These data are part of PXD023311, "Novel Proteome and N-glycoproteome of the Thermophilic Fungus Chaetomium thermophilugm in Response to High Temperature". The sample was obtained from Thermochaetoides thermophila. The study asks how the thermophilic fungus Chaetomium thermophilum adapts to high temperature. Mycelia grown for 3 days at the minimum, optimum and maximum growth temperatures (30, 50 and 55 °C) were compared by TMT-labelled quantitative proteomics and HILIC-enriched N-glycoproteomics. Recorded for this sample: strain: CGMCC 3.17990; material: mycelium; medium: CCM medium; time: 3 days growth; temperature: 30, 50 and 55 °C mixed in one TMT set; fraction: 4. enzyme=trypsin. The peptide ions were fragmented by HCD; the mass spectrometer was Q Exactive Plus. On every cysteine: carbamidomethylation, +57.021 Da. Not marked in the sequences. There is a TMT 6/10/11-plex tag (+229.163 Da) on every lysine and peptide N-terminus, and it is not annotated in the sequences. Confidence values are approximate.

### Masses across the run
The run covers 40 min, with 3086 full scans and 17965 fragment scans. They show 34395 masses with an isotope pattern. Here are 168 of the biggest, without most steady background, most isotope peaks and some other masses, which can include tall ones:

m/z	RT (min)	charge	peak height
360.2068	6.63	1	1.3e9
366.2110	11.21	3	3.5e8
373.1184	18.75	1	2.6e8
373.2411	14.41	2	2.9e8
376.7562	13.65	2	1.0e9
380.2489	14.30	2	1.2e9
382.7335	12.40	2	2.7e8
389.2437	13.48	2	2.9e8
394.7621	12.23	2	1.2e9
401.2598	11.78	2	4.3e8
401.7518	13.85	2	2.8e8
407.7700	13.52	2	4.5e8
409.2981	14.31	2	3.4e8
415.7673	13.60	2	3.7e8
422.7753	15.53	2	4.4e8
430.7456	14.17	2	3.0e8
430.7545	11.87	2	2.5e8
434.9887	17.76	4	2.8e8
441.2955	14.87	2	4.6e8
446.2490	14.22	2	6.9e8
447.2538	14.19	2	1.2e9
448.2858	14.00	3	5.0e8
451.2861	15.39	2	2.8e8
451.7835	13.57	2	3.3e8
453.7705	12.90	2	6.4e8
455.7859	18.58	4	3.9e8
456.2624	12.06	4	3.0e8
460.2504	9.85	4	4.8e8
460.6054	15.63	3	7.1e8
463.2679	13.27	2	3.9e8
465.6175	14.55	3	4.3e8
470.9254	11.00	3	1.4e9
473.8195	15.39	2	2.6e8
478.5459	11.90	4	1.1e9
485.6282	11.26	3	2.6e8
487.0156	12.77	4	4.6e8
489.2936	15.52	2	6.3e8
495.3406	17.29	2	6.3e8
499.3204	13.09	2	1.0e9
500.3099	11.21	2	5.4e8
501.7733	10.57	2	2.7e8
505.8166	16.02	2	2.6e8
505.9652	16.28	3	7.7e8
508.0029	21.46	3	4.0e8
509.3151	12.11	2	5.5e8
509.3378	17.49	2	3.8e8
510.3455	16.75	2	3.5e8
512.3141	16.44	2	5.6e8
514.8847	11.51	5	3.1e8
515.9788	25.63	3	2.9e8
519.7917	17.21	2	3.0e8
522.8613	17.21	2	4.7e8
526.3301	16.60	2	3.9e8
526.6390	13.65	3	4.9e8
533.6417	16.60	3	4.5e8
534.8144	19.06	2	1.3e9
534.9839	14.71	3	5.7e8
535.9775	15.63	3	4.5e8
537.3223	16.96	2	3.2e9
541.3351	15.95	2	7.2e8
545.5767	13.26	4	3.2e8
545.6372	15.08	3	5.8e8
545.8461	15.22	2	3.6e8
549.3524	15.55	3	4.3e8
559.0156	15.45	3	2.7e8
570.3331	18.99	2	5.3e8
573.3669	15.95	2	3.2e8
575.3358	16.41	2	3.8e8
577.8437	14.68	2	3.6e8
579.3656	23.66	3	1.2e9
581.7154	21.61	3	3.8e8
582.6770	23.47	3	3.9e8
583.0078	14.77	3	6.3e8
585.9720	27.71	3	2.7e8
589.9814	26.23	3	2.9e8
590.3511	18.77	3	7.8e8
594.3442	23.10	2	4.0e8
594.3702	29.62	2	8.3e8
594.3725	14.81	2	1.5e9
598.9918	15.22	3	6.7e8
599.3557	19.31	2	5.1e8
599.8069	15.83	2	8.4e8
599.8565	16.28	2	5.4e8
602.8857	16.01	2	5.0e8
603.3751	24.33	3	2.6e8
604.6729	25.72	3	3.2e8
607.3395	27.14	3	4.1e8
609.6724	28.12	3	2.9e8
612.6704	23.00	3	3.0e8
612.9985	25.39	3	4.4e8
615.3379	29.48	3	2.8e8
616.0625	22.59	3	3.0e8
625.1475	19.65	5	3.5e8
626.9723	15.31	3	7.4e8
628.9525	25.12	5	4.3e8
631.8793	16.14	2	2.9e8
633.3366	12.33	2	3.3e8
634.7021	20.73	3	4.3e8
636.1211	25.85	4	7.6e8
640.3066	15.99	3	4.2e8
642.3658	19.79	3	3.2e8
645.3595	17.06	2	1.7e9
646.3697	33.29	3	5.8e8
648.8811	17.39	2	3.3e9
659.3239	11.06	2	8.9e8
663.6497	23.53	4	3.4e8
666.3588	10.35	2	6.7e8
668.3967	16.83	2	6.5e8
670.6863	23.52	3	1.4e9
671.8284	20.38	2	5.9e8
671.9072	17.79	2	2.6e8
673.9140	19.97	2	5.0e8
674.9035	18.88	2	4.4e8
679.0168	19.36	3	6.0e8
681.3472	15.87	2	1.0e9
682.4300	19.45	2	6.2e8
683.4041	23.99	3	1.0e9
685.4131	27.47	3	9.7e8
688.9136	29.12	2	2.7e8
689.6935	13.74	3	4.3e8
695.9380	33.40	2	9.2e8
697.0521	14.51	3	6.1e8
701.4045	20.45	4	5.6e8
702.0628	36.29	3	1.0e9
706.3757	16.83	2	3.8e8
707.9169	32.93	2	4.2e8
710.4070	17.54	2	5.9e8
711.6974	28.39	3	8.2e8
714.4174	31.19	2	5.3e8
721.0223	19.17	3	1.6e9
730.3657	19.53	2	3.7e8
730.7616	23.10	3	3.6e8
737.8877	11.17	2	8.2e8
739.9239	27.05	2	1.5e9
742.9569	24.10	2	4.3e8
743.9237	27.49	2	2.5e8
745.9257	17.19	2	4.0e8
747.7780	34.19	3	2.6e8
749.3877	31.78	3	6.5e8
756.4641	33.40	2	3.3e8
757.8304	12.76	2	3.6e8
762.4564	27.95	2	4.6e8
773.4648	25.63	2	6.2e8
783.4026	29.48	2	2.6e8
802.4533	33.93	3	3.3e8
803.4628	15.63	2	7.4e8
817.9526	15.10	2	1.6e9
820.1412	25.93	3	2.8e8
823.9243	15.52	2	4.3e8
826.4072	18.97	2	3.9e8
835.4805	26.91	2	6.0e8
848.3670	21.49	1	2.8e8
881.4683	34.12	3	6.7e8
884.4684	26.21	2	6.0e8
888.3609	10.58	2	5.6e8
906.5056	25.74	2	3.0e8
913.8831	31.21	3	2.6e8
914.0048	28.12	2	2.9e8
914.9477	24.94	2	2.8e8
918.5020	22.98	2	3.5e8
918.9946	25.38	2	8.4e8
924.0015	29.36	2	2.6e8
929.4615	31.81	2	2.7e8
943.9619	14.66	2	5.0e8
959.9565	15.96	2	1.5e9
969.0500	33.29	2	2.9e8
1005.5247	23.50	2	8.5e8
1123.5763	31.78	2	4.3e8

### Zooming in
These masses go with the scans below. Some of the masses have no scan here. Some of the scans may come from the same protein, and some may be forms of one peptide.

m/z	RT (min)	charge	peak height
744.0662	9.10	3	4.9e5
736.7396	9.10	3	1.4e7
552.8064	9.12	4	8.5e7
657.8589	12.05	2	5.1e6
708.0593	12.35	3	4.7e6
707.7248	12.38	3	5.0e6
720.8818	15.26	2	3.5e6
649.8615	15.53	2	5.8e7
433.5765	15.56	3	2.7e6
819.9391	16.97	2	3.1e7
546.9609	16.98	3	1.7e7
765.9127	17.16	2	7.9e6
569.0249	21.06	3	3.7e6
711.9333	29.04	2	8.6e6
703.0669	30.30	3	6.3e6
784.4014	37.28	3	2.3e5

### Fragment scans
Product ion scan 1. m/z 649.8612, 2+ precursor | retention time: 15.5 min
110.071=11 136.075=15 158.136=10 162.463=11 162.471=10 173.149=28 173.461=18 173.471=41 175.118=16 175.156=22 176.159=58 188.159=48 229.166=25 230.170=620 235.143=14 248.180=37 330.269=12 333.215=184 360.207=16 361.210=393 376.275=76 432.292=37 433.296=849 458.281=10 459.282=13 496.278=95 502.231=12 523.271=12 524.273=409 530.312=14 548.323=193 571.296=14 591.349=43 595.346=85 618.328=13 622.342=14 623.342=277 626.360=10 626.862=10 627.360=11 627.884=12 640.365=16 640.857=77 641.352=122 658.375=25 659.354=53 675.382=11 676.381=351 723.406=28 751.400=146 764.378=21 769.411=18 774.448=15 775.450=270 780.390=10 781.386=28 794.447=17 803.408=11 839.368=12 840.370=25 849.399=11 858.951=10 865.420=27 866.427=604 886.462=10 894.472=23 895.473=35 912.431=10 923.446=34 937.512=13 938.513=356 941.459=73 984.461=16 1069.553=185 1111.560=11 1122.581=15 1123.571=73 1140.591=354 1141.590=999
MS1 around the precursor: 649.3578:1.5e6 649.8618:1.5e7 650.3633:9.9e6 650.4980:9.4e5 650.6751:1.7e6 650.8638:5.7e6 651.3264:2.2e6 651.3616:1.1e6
Fragment ions: y1 +K 376.28, y2 +G 433.30, y3 +D 548.32, y4 +Q 676.38, y5 +V 775.45, y6 +Y 938.51, b1 +M 361.21, b2 +Y 524.27, b3 +V 623.34, b4 +Q 751.40, b5 +D 866.43, b6 +G 923.45, y3-H2O 530.31, y4-H2O 658.38, y4-NH3 659.35, b5-NH3 849.40, a1 333.22, a2 496.28, a3 595.35, a4 723.41, precursor-H2O^2+ 640.86, precursor-NH3^2+ 641.35, Imm-Y 136.08, intact tag 230.17
Rank 1: MYVQDGK (prob. 99%)
Protein: Glucanase (CTHT_0045780, G0S9G3, Chaetomium thermophilum)

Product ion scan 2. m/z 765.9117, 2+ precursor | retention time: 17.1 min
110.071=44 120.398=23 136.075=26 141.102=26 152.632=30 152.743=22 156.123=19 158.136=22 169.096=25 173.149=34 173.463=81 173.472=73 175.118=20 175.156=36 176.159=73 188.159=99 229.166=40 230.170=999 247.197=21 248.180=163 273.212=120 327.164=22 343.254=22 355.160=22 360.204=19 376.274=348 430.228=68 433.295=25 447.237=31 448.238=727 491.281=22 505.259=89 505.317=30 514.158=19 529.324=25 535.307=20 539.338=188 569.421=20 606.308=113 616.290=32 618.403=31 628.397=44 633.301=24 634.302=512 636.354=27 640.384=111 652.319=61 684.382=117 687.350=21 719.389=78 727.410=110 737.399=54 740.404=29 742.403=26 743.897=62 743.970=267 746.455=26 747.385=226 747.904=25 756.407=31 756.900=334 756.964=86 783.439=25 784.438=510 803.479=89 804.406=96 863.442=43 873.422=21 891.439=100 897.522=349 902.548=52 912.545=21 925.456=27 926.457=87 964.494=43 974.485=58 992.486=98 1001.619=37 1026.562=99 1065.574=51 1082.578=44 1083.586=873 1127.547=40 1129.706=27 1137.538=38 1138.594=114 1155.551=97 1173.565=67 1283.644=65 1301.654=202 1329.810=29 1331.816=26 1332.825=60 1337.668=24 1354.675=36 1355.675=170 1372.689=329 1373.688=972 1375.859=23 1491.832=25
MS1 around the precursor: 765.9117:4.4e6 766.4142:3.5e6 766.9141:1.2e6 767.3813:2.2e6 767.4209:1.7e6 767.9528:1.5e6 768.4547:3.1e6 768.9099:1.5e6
Fragment ions: y1 +K 376.27, y2 +Y 539.34, y3 +T 640.38, y4 +S 727.41, y5 +G 784.44, y6 +I 897.52, y7 +E 1026.56, y8 +G 1083.59, b1 +W[Dioxidation] 448.24, b2 +G 505.26, b3 +E 634.30, b4 +I 747.39, b5 +G 804.41, b6 +S 891.44, b7 +T 992.49, b8 +Y 1155.55, y8-H2O 1065.57, b3-H2O 616.29, b6-H2O 873.42, b8-H2O 1137.54, a3 606.31, a4 719.39, a6 863.44, a7 964.49, a8 1127.55, precursor-H2O^2+ 756.90, Imm-Y 136.08, intact tag 230.17
Rank 1: W[Dioxidation]GEIGSTYK (prob. 90%)
Protein: Glucanase (CTHT_0045780, G0S9G3, Chaetomium thermophilum)

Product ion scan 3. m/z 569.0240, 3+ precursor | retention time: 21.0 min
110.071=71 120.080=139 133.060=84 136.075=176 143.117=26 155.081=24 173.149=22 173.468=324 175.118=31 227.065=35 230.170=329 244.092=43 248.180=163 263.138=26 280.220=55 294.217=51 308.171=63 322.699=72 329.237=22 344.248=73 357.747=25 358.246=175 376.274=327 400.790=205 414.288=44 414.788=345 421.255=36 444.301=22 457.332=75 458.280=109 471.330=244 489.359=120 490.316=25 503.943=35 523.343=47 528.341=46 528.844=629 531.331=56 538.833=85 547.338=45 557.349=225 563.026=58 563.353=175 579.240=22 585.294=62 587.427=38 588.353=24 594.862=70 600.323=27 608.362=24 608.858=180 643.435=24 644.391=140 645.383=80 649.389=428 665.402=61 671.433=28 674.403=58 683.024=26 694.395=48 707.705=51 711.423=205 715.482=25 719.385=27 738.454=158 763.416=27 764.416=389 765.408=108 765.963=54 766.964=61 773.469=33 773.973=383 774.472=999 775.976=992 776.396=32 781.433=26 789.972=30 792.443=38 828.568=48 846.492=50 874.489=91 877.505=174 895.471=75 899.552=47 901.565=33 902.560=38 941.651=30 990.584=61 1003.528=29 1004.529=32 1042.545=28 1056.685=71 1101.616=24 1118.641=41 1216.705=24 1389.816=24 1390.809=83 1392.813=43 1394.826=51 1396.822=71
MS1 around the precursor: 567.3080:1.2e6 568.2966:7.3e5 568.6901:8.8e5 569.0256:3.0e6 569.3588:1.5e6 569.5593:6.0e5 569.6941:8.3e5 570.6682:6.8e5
Fragment ions: y1 +K 376.27, y2 +L 489.36, y3 +C 649.39, y4 +D 764.42, y5 +I 877.51, y6 +L 990.58, y7 +Q 1118.64, b1 +K 587.43, b1^2+ 294.22, b2 +Q 715.48, b2^2+ 358.25, b3 +L 828.57, b3^2+ 414.79, b4 +I 941.65, b4^2+ 471.33, b5 +D 1056.69, b5^2+ 528.84, b6 +C 1216.71, b6^2+ 608.86, b7^2+ +L 665.40, y7-NH3 1101.62, precursor-H2O^3+ 563.03, precursor-NH3^3+ 563.35, intact tag 230.17
Rank 1: KQLIDCLK (prob. 99%)
Protein: COX assembly mitochondrial protein (CTHT_0053920, G0SBK6, Chaetomium thermophilum)

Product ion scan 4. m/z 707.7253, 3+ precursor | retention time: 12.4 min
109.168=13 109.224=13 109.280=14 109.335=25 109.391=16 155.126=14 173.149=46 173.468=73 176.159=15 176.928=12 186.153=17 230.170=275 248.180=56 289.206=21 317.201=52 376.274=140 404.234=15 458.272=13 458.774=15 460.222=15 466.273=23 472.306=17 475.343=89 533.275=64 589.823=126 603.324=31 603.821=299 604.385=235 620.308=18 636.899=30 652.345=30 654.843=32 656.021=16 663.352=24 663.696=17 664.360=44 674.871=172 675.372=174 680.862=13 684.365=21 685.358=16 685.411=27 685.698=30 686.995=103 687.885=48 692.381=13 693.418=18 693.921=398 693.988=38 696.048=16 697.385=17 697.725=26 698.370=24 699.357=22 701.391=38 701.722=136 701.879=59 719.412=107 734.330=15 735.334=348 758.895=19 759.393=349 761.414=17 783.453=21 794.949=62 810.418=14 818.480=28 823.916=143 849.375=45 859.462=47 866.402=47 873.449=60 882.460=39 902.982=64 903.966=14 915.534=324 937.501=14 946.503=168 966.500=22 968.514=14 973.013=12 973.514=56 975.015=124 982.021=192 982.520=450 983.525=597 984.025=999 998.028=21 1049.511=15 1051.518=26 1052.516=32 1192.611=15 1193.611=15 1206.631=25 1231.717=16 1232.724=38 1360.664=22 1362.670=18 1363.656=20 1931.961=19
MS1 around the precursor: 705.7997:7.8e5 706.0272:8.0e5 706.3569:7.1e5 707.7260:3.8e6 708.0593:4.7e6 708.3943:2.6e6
Fragment ions: y1 +K 376.27, y2 +V 475.34, y3 +E 604.39, y4 +D 719.41, y5 +V 818.48, y6 +P 915.53, y6^2+ 458.27, y7^2+ +K 636.90, y8^2+ +N 693.92, y10^2+ +SD 794.95, y12^2+ +SE 902.98, b1 +S 317.20, b2 +S 404.23, b3 +E 533.28, b4 +S 620.31, b5 +D 735.33, b6 +N 849.38, b7 +K 1206.63, b7^2+ 603.82, b8^2+ +P 652.35, b9^2+ +V 701.88, b10^2+ +D 759.39, b11^2+ +E 823.92, b12^2+ +V 873.45, y8-NH3^2+ 685.41, a1 289.21, precursor-H2O^3+ 701.72, NK internal 472.31, intact tag 230.17
Rank 1: SSESDNKPVDEVK (prob. 99%)
Protein: Ran-specific GTPase-activating protein 1-like protein (CTHT_0026550, G0S6K6, Chaetomium thermophilum)

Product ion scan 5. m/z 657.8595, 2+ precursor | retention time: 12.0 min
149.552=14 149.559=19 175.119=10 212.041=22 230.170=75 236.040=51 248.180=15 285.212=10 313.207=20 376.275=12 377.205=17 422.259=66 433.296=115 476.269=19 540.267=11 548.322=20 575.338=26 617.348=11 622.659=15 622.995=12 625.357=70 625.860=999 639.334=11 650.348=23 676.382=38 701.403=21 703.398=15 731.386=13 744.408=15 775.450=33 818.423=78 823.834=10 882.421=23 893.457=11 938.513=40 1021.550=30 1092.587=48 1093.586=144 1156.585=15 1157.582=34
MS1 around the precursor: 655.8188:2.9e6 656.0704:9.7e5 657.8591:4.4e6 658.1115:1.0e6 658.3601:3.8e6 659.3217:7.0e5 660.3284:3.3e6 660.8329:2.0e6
Relative to scan 1, the neutral mass is about 16.00 Da heavier. The peaks in common include that scan's y1, y2, y3, y4, y5 and y6. Moved by the same mass: scan 1's b1 to 377.21, b2 to 540.27, b3 to 639.33, b5 to 882.42.
Fragment ions: y1 +K 376.28, y2 +G 433.30, y3 +D 548.32, y4 +Q 676.38, y5 +V 775.45, y6 +Y 938.51, b1 +M[Oxidation] 377.21, b2 +Y 540.27, b3 +V 639.33, b5 +QD 882.42, b2-CH4SO 476.27, b3-CH4SO 575.34, b4-CH4SO 703.40, b5-CH4SO 818.42, precursor-CH4SO^2+ 625.86, intact tag 230.17
Rank 1: M[Oxidation]YVQDGK (prob. 90%)
Protein: Glucanase (CTHT_0045780, G0S9G3, Chaetomium thermophilum)

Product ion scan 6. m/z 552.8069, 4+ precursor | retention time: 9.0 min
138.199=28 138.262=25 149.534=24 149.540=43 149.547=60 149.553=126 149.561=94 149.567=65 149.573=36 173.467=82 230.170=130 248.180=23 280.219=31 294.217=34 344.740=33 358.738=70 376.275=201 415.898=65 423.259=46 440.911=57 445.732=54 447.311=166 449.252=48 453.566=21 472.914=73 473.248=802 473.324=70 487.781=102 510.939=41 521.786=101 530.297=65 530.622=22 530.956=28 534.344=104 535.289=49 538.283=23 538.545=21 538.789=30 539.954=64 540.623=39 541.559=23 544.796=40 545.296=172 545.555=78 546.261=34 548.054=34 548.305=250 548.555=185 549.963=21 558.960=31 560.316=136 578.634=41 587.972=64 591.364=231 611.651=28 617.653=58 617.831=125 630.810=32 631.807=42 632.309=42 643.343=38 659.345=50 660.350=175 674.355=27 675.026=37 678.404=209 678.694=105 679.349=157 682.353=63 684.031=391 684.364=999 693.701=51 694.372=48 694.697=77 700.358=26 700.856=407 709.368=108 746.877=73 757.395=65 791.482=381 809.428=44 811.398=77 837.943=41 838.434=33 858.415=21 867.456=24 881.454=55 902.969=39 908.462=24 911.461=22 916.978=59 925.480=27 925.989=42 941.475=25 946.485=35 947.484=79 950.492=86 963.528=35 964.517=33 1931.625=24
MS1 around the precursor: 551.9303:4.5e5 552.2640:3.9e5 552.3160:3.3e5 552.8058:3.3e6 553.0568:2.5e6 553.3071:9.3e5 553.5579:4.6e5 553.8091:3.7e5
Fragment ions: y1 +K 376.28, y2 +A 447.31, y3 +S 534.34, y4 +G 591.36, y6 +IS 791.48, y8 +GD 963.53, y9^2+ +R 560.32, y10^2+ +D 617.83, y11^2+ +E 682.35, y12^2+ +E 746.88, y13^2+ +E 811.40, b1^2+ +K 294.22, b2^2+ +E 358.74, b3^2+ +E 423.26, b4^2+ +E 487.78, b5^2+ +D 545.30, b6^3+ +R 415.90, b8^2+ +GD 709.37, b8^3+ 473.25, b9^3+ +I 510.94, b10^2+ +S 809.43, b10^3+ 539.95, b11^2+ +G 837.94, b11^3+ 558.96, b12^2+ +S 881.45, b12^3+ 587.97, b13^2+ +A 916.98, b13^3+ 611.65, b7-NH3^2+ 643.34, b8-H2O^2+ 700.36, b8-NH3^2+ 700.86, b9-NH3^2+ 757.40, b13-NH3^2+ 908.46, precursor-H2O^4+ 548.31, precursor-NH3^4+ 548.56, intact tag 230.17
Rank 1: KEEEDRGDISGSAK (prob. 99%)
Protein: Ran-specific GTPase-activating protein 1-like protein (CTHT_0026550, G0S6K6, Chaetomium thermophilum)

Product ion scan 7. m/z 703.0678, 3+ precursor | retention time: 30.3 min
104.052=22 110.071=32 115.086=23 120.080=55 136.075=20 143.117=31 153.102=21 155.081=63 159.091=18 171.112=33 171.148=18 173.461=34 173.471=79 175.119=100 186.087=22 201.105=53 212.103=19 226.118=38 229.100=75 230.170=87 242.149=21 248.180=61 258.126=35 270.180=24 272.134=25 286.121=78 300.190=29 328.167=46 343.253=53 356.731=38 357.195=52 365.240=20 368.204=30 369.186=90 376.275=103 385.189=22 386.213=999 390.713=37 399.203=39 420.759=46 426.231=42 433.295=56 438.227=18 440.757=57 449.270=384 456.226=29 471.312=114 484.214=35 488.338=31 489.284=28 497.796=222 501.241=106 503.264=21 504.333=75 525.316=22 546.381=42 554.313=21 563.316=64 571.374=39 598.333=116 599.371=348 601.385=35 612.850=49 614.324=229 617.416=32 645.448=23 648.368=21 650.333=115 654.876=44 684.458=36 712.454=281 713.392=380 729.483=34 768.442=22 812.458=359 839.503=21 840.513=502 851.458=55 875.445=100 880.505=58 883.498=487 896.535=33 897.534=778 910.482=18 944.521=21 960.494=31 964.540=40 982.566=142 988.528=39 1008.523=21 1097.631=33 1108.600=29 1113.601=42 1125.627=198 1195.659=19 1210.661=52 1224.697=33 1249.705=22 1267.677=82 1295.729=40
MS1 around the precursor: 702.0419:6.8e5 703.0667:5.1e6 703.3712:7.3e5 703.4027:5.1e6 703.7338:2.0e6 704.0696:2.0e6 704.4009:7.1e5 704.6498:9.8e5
Fragment ions: y1 +R 175.12, y3 +PN 386.21, y4 +D 501.24, y5 +I 614.32, y6 +V 713.39, y7 +V 812.46, y8 +A 883.50, y9 +V 982.57, y10 +M 1113.60, y11 +P 1210.66, y12 +G 1267.68, b1 +L 343.25, b2 +Q 471.31, b3 +Q 599.37, b4 +L 712.45, b5 +Q 840.51, b6 +G 897.53, b8 +PM 1125.63, b9 +V 1224.70, b10 +A 1295.73, y2-NH3 272.13, y3-H2O 368.20, y3-NH3 369.19, y4-NH3 484.21, b6-NH3 880.51, b8-NH3 1108.60, a3 571.37, a4 684.46, a8 1097.63, VA-CO internal 143.12, GP internal 155.08, VA internal 171.11, QG internal 186.09, PM-CO internal 201.11, PN internal 212.10, PM internal 229.10, QL internal 242.15, VAV internal 270.18, GPM internal 286.12, PMV internal 328.17, GPMV internal 385.19, PMVA internal 399.20, Imm-M 104.05, intact tag 230.17
Rank 1: LQQLQGPMVAVVIDPNR (prob. 99%)
Protein: COP9 signalosome complex subunit 5 (CTHT_0026970, G0S6V1, Chaetomium thermophilum)

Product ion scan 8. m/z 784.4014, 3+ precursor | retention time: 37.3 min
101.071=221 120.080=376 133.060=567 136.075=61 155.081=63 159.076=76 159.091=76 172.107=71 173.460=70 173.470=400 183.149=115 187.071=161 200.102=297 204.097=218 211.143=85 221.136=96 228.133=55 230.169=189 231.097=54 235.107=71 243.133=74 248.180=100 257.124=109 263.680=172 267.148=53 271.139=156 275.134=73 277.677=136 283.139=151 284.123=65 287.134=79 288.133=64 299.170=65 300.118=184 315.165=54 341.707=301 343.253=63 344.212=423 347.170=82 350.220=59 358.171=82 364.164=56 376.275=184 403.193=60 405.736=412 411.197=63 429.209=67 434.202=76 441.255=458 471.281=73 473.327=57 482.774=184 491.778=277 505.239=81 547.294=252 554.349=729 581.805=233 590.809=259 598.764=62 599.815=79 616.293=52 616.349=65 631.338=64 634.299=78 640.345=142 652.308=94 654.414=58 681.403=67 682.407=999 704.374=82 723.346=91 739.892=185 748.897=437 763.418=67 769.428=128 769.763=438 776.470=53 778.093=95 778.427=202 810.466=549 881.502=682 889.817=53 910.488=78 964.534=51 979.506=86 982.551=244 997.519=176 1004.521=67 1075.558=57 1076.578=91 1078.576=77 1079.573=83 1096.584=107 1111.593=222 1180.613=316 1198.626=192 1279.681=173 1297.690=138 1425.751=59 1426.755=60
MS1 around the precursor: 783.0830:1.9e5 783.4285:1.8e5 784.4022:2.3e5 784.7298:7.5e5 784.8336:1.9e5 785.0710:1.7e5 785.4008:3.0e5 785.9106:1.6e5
Fragment ions: y1 +N 133.06, y2 +A 204.10, y3 +A 275.13, y4 +Q 403.19, b1 +N 344.21, b3 +PL 554.35, b4 +Q 682.41, b5 +Q 810.47, b6 +A 881.50, b7 +T 982.55, b8 +E 1111.59, b9 +S 1198.63, b10 +V 1297.69, b11 +Q 1425.75, y2-NH3 187.07, y3-H2O 257.12, b7-H2O 964.53, b9-H2O 1180.61, b10-H2O 1279.68, a4 654.41, AQA internal 271.14, SAQ internal 287.13, VQA internal 299.17, SVQ internal 315.17, QAF internal 347.17, SAQA internal 358.17, QQAT internal 429.21, FSAQ internal 434.20, Imm-Q 101.07, Imm-F 120.08, intact tag 230.17, b11 isotope 1426.76
Rank 1: NPLQQATESVQAFFSAQAAN (prob. 99%)
Protein: Uncharacterized protein (CTHT_0012570, G0S172, Chaetomium thermophilum)

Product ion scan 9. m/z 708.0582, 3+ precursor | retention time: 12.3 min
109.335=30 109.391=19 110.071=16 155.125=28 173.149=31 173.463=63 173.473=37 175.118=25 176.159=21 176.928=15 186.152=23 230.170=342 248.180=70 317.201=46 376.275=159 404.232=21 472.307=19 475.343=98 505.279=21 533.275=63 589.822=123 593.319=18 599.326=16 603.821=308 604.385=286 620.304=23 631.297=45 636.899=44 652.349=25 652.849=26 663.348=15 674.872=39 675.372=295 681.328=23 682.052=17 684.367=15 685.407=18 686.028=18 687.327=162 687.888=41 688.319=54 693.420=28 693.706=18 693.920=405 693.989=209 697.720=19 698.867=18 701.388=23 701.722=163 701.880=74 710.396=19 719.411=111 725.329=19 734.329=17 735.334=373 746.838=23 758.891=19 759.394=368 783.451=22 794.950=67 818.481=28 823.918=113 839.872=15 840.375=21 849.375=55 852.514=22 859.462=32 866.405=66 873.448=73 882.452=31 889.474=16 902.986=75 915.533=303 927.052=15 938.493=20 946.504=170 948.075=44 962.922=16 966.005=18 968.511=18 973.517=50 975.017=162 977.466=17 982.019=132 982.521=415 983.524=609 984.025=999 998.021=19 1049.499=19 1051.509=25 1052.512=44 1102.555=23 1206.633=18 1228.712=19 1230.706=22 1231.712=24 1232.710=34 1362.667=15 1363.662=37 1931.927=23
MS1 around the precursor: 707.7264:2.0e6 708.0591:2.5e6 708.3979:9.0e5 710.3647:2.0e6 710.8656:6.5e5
Fragment ions: y1 +K 376.28, y2 +V 475.34, y3 +E 604.39, y4 +D 719.41, y5 +V 818.48, y6 +P 915.53, y7^2+ +K 636.90, y8^2+ +N 693.92, y10^2+ +SD 794.95, y11^2+ +E 859.46, y12^2+ +S 902.99, b1 +S 317.20, b2 +S 404.23, b3 +E 533.28, b4 +S 620.30, b5 +D 735.33, b6 +N 849.38, b7 +K 1206.63, b7^2+ 603.82, b8^2+ +P 652.35, b9^2+ +V 701.88, b10^2+ +D 759.39, b11^2+ +E 823.92, b12^2+ +V 873.45, y8-NH3^2+ 685.41, a3 505.28, precursor-H2O^3+ 701.72, intact tag 230.17, b8^2+ isotope 652.85
Rank 1: SSESDNKPVDEVK at M+1 (prob. 99%)
Protein: Ran-specific GTPase-activating protein 1-like protein (CTHT_0026550, G0S6K6, Chaetomium thermophilum)

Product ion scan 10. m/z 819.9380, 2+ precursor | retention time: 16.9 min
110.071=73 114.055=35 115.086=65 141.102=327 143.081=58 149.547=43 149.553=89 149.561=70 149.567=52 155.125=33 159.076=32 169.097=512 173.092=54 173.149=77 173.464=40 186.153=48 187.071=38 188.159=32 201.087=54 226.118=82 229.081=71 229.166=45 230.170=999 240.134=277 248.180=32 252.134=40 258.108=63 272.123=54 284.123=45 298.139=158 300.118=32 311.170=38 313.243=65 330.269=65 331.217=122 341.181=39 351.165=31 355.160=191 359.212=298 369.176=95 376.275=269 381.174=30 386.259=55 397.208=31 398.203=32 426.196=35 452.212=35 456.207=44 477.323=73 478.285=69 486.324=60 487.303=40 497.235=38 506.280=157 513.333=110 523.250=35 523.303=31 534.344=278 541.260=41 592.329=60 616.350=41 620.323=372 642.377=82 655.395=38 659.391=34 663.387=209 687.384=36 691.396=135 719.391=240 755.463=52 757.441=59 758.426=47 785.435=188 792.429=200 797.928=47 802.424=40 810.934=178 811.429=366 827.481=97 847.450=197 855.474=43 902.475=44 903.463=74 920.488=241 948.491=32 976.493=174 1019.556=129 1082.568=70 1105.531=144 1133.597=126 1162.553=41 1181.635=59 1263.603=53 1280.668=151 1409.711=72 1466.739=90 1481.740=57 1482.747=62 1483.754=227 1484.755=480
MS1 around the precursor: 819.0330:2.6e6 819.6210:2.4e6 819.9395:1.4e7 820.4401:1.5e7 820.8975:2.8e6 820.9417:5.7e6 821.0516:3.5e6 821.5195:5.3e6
Fragment ions: y1 +K 376.28, y2 +T 477.32, y3 +G 534.34, y4 +E 663.39, y5 +E 792.43, y6 +Q 920.49, y7 +V 1019.56, y8 +N 1133.60, y9 +F 1280.67, b1 +E 359.21, b2 +F 506.28, b3 +N 620.32, b4 +V 719.39, b5 +Q 847.45, b6 +E 976.49, b7 +E 1105.53, b8 +G 1162.55, b9 +T 1263.60, y6-H2O 902.48, y6-NH3 903.46, a1 331.22, a2 478.29, a3 592.33, a4 691.40, a6 948.49, precursor-H2O^2+ 810.93, precursor-NH3^2+ 811.43, intact tag 230.17
Rank 1: EFNVQEEGTK (prob. 99%)
Protein: Uncharacterized protein (CTHT_0012570, G0S172, Chaetomium thermophilum)

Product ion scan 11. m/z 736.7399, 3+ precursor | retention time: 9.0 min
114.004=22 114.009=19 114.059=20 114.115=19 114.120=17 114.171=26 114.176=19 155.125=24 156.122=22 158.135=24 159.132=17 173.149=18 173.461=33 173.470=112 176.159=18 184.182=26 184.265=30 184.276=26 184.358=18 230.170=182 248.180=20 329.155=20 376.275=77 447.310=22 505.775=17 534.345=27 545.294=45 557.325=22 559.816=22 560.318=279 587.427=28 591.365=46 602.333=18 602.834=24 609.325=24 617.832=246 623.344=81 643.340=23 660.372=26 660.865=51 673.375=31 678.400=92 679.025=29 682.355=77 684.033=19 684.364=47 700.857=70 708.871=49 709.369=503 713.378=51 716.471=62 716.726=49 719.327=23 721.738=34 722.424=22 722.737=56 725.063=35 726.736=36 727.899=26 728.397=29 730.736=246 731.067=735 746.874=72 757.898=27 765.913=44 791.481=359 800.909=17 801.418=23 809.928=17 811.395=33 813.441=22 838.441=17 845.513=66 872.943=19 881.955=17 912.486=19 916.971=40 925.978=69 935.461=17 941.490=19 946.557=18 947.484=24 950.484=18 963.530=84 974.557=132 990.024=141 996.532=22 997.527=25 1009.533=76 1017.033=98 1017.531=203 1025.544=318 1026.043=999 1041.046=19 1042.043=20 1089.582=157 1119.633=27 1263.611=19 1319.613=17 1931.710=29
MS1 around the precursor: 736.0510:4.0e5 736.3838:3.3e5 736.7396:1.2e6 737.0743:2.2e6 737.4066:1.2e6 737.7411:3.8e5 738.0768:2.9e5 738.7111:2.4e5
The same neutral mass as scan 6, at another charge and at about the same time. The peaks in common include scan 6's y4, y6, y8, y9^2+, y10^2+, y11^2+, y12^2+ and y13^2+.
Fragment ions: y1 +K 376.28, y2 +A 447.31, y3 +S 534.35, y4 +G 591.37, y5 +S 678.40, y6 +I 791.48, y8 +GD 963.53, y9 +R 1119.63, y9^2+ 560.32, y10^2+ +D 617.83, y11^2+ +E 682.36, y12^2+ +E 746.87, y13^2+ +E 811.40, b1 +K 587.43, b2 +E 716.47, b3 +E 845.51, b4 +E 974.56, b5 +D 1089.58, b5^2+ 545.29, b6^2+ +R 623.34, b8^2+ +GD 709.37, b9^2+ +I 765.91, b13^2+ 916.97, b7-NH3^2+ 643.34, b8-NH3^2+ 700.86, b10-NH3^2+ 800.91, b12-NH3^2+ 872.94, a4 946.56, precursor-H2O^3+ 730.74, precursor-NH3^3+ 731.07, DRG internal 329.16, intact tag 230.17, b10-NH3^2+ isotope 801.42
Rank 1: KEEEDRGDISGSAK (prob. 99%)
Protein: Ran-specific GTPase-activating protein 1-like protein (CTHT_0026550, G0S6K6, Chaetomium thermophilum)

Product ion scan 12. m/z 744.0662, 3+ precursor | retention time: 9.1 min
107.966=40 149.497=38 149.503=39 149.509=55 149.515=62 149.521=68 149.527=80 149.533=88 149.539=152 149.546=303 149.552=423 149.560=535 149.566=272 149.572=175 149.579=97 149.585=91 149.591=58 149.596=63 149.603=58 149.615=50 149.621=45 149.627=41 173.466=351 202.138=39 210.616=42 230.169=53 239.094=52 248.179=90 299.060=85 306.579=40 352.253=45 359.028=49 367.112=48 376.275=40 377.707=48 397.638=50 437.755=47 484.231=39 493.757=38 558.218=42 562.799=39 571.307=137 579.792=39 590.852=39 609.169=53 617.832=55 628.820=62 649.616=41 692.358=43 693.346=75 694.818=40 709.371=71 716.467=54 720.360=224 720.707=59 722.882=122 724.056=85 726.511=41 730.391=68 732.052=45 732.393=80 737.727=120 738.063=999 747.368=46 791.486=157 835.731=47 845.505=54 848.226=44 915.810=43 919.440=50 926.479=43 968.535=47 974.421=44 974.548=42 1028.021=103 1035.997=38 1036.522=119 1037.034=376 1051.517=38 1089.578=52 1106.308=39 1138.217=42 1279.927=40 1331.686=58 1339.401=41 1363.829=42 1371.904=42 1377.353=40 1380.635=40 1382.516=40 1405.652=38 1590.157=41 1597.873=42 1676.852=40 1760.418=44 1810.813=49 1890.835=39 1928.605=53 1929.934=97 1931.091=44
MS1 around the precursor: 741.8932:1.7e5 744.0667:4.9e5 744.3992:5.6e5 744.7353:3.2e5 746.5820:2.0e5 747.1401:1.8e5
Fragment ions: y1 +K 376.28, y6 791.49, y9^2+ +RGD[Cation:Na] 571.31, y10^2+ +D 628.82, y11^2+ +E 693.35, b2 +KE 716.47, b3 +E 845.51, b4 +E 974.55, b5 +D 1089.58, b8^2+ +RGD[Cation:Na] 720.36, y9-NH3^2+ 562.80, b13-NH3^2+ 919.44, precursor-H2O^3+ 738.06, intact tag 230.17
Rank 1: KEEEDRGDISGSAK plus a sodium ion in place of a proton (+21.982 Da), site not determined (prob. 40%) or another sequence or form (prob. 60%)
Protein: Ran-specific GTPase-activating protein 1-like protein (CTHT_0026550, G0S6K6, Chaetomium thermophilum), if the peptide is right

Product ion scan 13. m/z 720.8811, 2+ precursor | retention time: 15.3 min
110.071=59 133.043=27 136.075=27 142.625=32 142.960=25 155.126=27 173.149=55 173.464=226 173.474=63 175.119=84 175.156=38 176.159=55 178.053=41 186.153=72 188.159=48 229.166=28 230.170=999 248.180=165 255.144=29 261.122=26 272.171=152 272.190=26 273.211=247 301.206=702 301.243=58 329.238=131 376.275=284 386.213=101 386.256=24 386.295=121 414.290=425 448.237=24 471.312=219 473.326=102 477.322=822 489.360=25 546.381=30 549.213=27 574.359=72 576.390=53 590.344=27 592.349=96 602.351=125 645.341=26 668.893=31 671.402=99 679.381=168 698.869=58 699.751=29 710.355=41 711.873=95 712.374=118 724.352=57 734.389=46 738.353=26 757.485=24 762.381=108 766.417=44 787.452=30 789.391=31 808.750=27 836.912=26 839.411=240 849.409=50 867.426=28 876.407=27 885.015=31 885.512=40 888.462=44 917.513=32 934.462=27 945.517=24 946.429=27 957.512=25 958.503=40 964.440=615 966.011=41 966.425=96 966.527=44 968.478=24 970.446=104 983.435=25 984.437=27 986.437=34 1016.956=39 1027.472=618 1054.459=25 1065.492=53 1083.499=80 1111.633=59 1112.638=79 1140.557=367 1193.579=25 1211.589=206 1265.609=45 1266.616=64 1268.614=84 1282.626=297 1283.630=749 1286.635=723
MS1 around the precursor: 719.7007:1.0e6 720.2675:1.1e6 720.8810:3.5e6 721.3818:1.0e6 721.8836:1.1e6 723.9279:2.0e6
Fragment ions: y1 +K 376.28, y2 +T 477.32, y3 +D 592.35, y4 +S 679.38, y5 +C 839.41, y6 +M 970.45, y7 +G 1027.47, y8 +I 1140.56, b1 +A 301.21, b2 +I 414.29, b3 +G 471.31, b4 +M 602.35, b5 +C 762.38, b6 +S 849.41, b7 +D 964.44, b8 +T 1065.49, b7-H2O 946.43, a1 273.21, a2 386.30, a4 574.36, a5 734.39, precursor-H2O^2+ 711.87, precursor-NH3^2+ 712.37, Imm-C(cam) 133.04, intact tag 230.17
Rank 1: AIGMCSDTK (prob. 99%)
Protein: COX assembly mitochondrial protein (CTHT_0053920, G0SBK6, Chaetomium thermophilum)

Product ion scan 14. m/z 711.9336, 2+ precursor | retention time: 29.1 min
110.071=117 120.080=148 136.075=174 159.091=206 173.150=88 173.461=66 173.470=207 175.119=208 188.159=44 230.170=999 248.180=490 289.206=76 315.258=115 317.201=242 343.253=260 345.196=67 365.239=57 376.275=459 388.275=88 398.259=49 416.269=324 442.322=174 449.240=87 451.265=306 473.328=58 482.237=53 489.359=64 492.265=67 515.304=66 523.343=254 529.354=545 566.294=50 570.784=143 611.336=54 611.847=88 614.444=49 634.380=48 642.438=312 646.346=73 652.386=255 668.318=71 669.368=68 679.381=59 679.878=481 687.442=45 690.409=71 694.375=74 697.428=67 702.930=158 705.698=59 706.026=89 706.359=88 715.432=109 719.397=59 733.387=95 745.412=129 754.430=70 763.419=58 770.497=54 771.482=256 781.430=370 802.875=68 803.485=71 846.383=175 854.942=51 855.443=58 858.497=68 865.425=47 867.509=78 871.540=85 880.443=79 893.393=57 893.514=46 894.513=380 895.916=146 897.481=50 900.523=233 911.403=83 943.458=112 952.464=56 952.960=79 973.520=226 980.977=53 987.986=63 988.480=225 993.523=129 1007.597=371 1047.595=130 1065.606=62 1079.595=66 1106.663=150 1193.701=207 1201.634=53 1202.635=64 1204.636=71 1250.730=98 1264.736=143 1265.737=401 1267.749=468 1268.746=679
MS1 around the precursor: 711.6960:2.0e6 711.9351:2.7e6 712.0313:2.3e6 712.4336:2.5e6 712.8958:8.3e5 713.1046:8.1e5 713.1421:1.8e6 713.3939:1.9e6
Fragment ions: y1 +K 376.28, y2 +F 523.34, y3 +E 652.39, y4 +E 781.43, y5 +L 894.51, y6 +L 1007.60, y7 +V 1106.66, b1 +S 317.20, b2 +V 416.27, b3 +L 529.35, b4 +L 642.44, b5 +E 771.48, b6 +E 900.52, b7 +F 1047.60, y3-H2O 634.38, y4-H2O 763.42, b2-H2O 398.26, a1 289.21, a2 388.28, a4 614.44, precursor-H2O^2+ 702.93, Imm-F 120.08, intact tag 230.17
Rank 1: SVLLEEFK (prob. 99%)
Protein: Pumilio homology domain family member 3 (CTHT_0023280, G0S4R7, Chaetomium thermophilum)

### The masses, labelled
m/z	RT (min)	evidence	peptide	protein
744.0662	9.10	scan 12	KEEEDRGDISGSAK, carrying a sodium ion in place of a proton (+21.982 Da) at an undetermined site (only a guess)	Ran-specific GTPase-activating protein 1-like protein (G0S6K6), if the peptide is right
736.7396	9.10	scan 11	KEEEDRGDISGSAK	Ran-specific GTPase-activating protein 1-like protein (G0S6K6)
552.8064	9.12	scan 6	KEEEDRGDISGSAK	Ran-specific GTPase-activating protein 1-like protein (G0S6K6)
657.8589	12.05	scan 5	M[Oxidation]YVQDGK	Glucanase (G0S9G3)
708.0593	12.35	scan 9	SSESDNKPVDEVK at M+1	Ran-specific GTPase-activating protein 1-like protein (G0S6K6)
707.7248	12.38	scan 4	SSESDNKPVDEVK	Ran-specific GTPase-activating protein 1-like protein (G0S6K6)
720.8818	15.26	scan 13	AIGMCSDTK	COX assembly mitochondrial protein (G0SBK6)
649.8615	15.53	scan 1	MYVQDGK	Glucanase (G0S9G3)
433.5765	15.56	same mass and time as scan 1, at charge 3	MYVQDGK	Glucanase (G0S9G3)
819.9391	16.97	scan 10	EFNVQEEGTK	Uncharacterized protein (G0S172)
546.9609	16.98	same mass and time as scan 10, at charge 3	EFNVQEEGTK	Uncharacterized protein (G0S172)
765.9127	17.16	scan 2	W[Dioxidation]GEIGSTYK	Glucanase (G0S9G3)
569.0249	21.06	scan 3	KQLIDCLK	COX assembly mitochondrial protein (G0SBK6)
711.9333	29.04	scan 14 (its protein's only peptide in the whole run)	SVLLEEFK	Pumilio homology domain family member 3 (G0S4R7) (rests on one peptide)
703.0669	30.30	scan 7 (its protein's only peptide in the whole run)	LQQLQGPMVAVVIDPNR	COP9 signalosome complex subunit 5 (G0S6V1) (rests on one peptide)
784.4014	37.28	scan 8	NPLQQATESVQAFFSAQAAN	Uncharacterized protein (G0S172)

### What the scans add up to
- Scans 1, 2 and 5: 2 peptides of Glucanase (CTHT_0045780, G0S9G3, Chaetomium thermophilum). These scans cover residues 300-306 and 406-414 of its 425 residues.
- Scans 3 and 13: 2 peptides of COX assembly mitochondrial protein (CTHT_0053920, G0SBK6, Chaetomium thermophilum). These scans cover residues 32-48 of its 80 residues.
- Scans 4, 6, 9 and 11: 2 peptides of Ran-specific GTPase-activating protein 1-like protein (CTHT_0026550, G0S6K6, Chaetomium thermophilum). These scans cover residues 2-14 and 34-47 of its 240 residues. Scan 12 may belong here too.
- Scans 8 and 10: 2 peptides of Uncharacterized protein (CTHT_0012570, G0S172, Chaetomium thermophilum). These scans cover residues 19-38 and 46-55 of its 69 residues.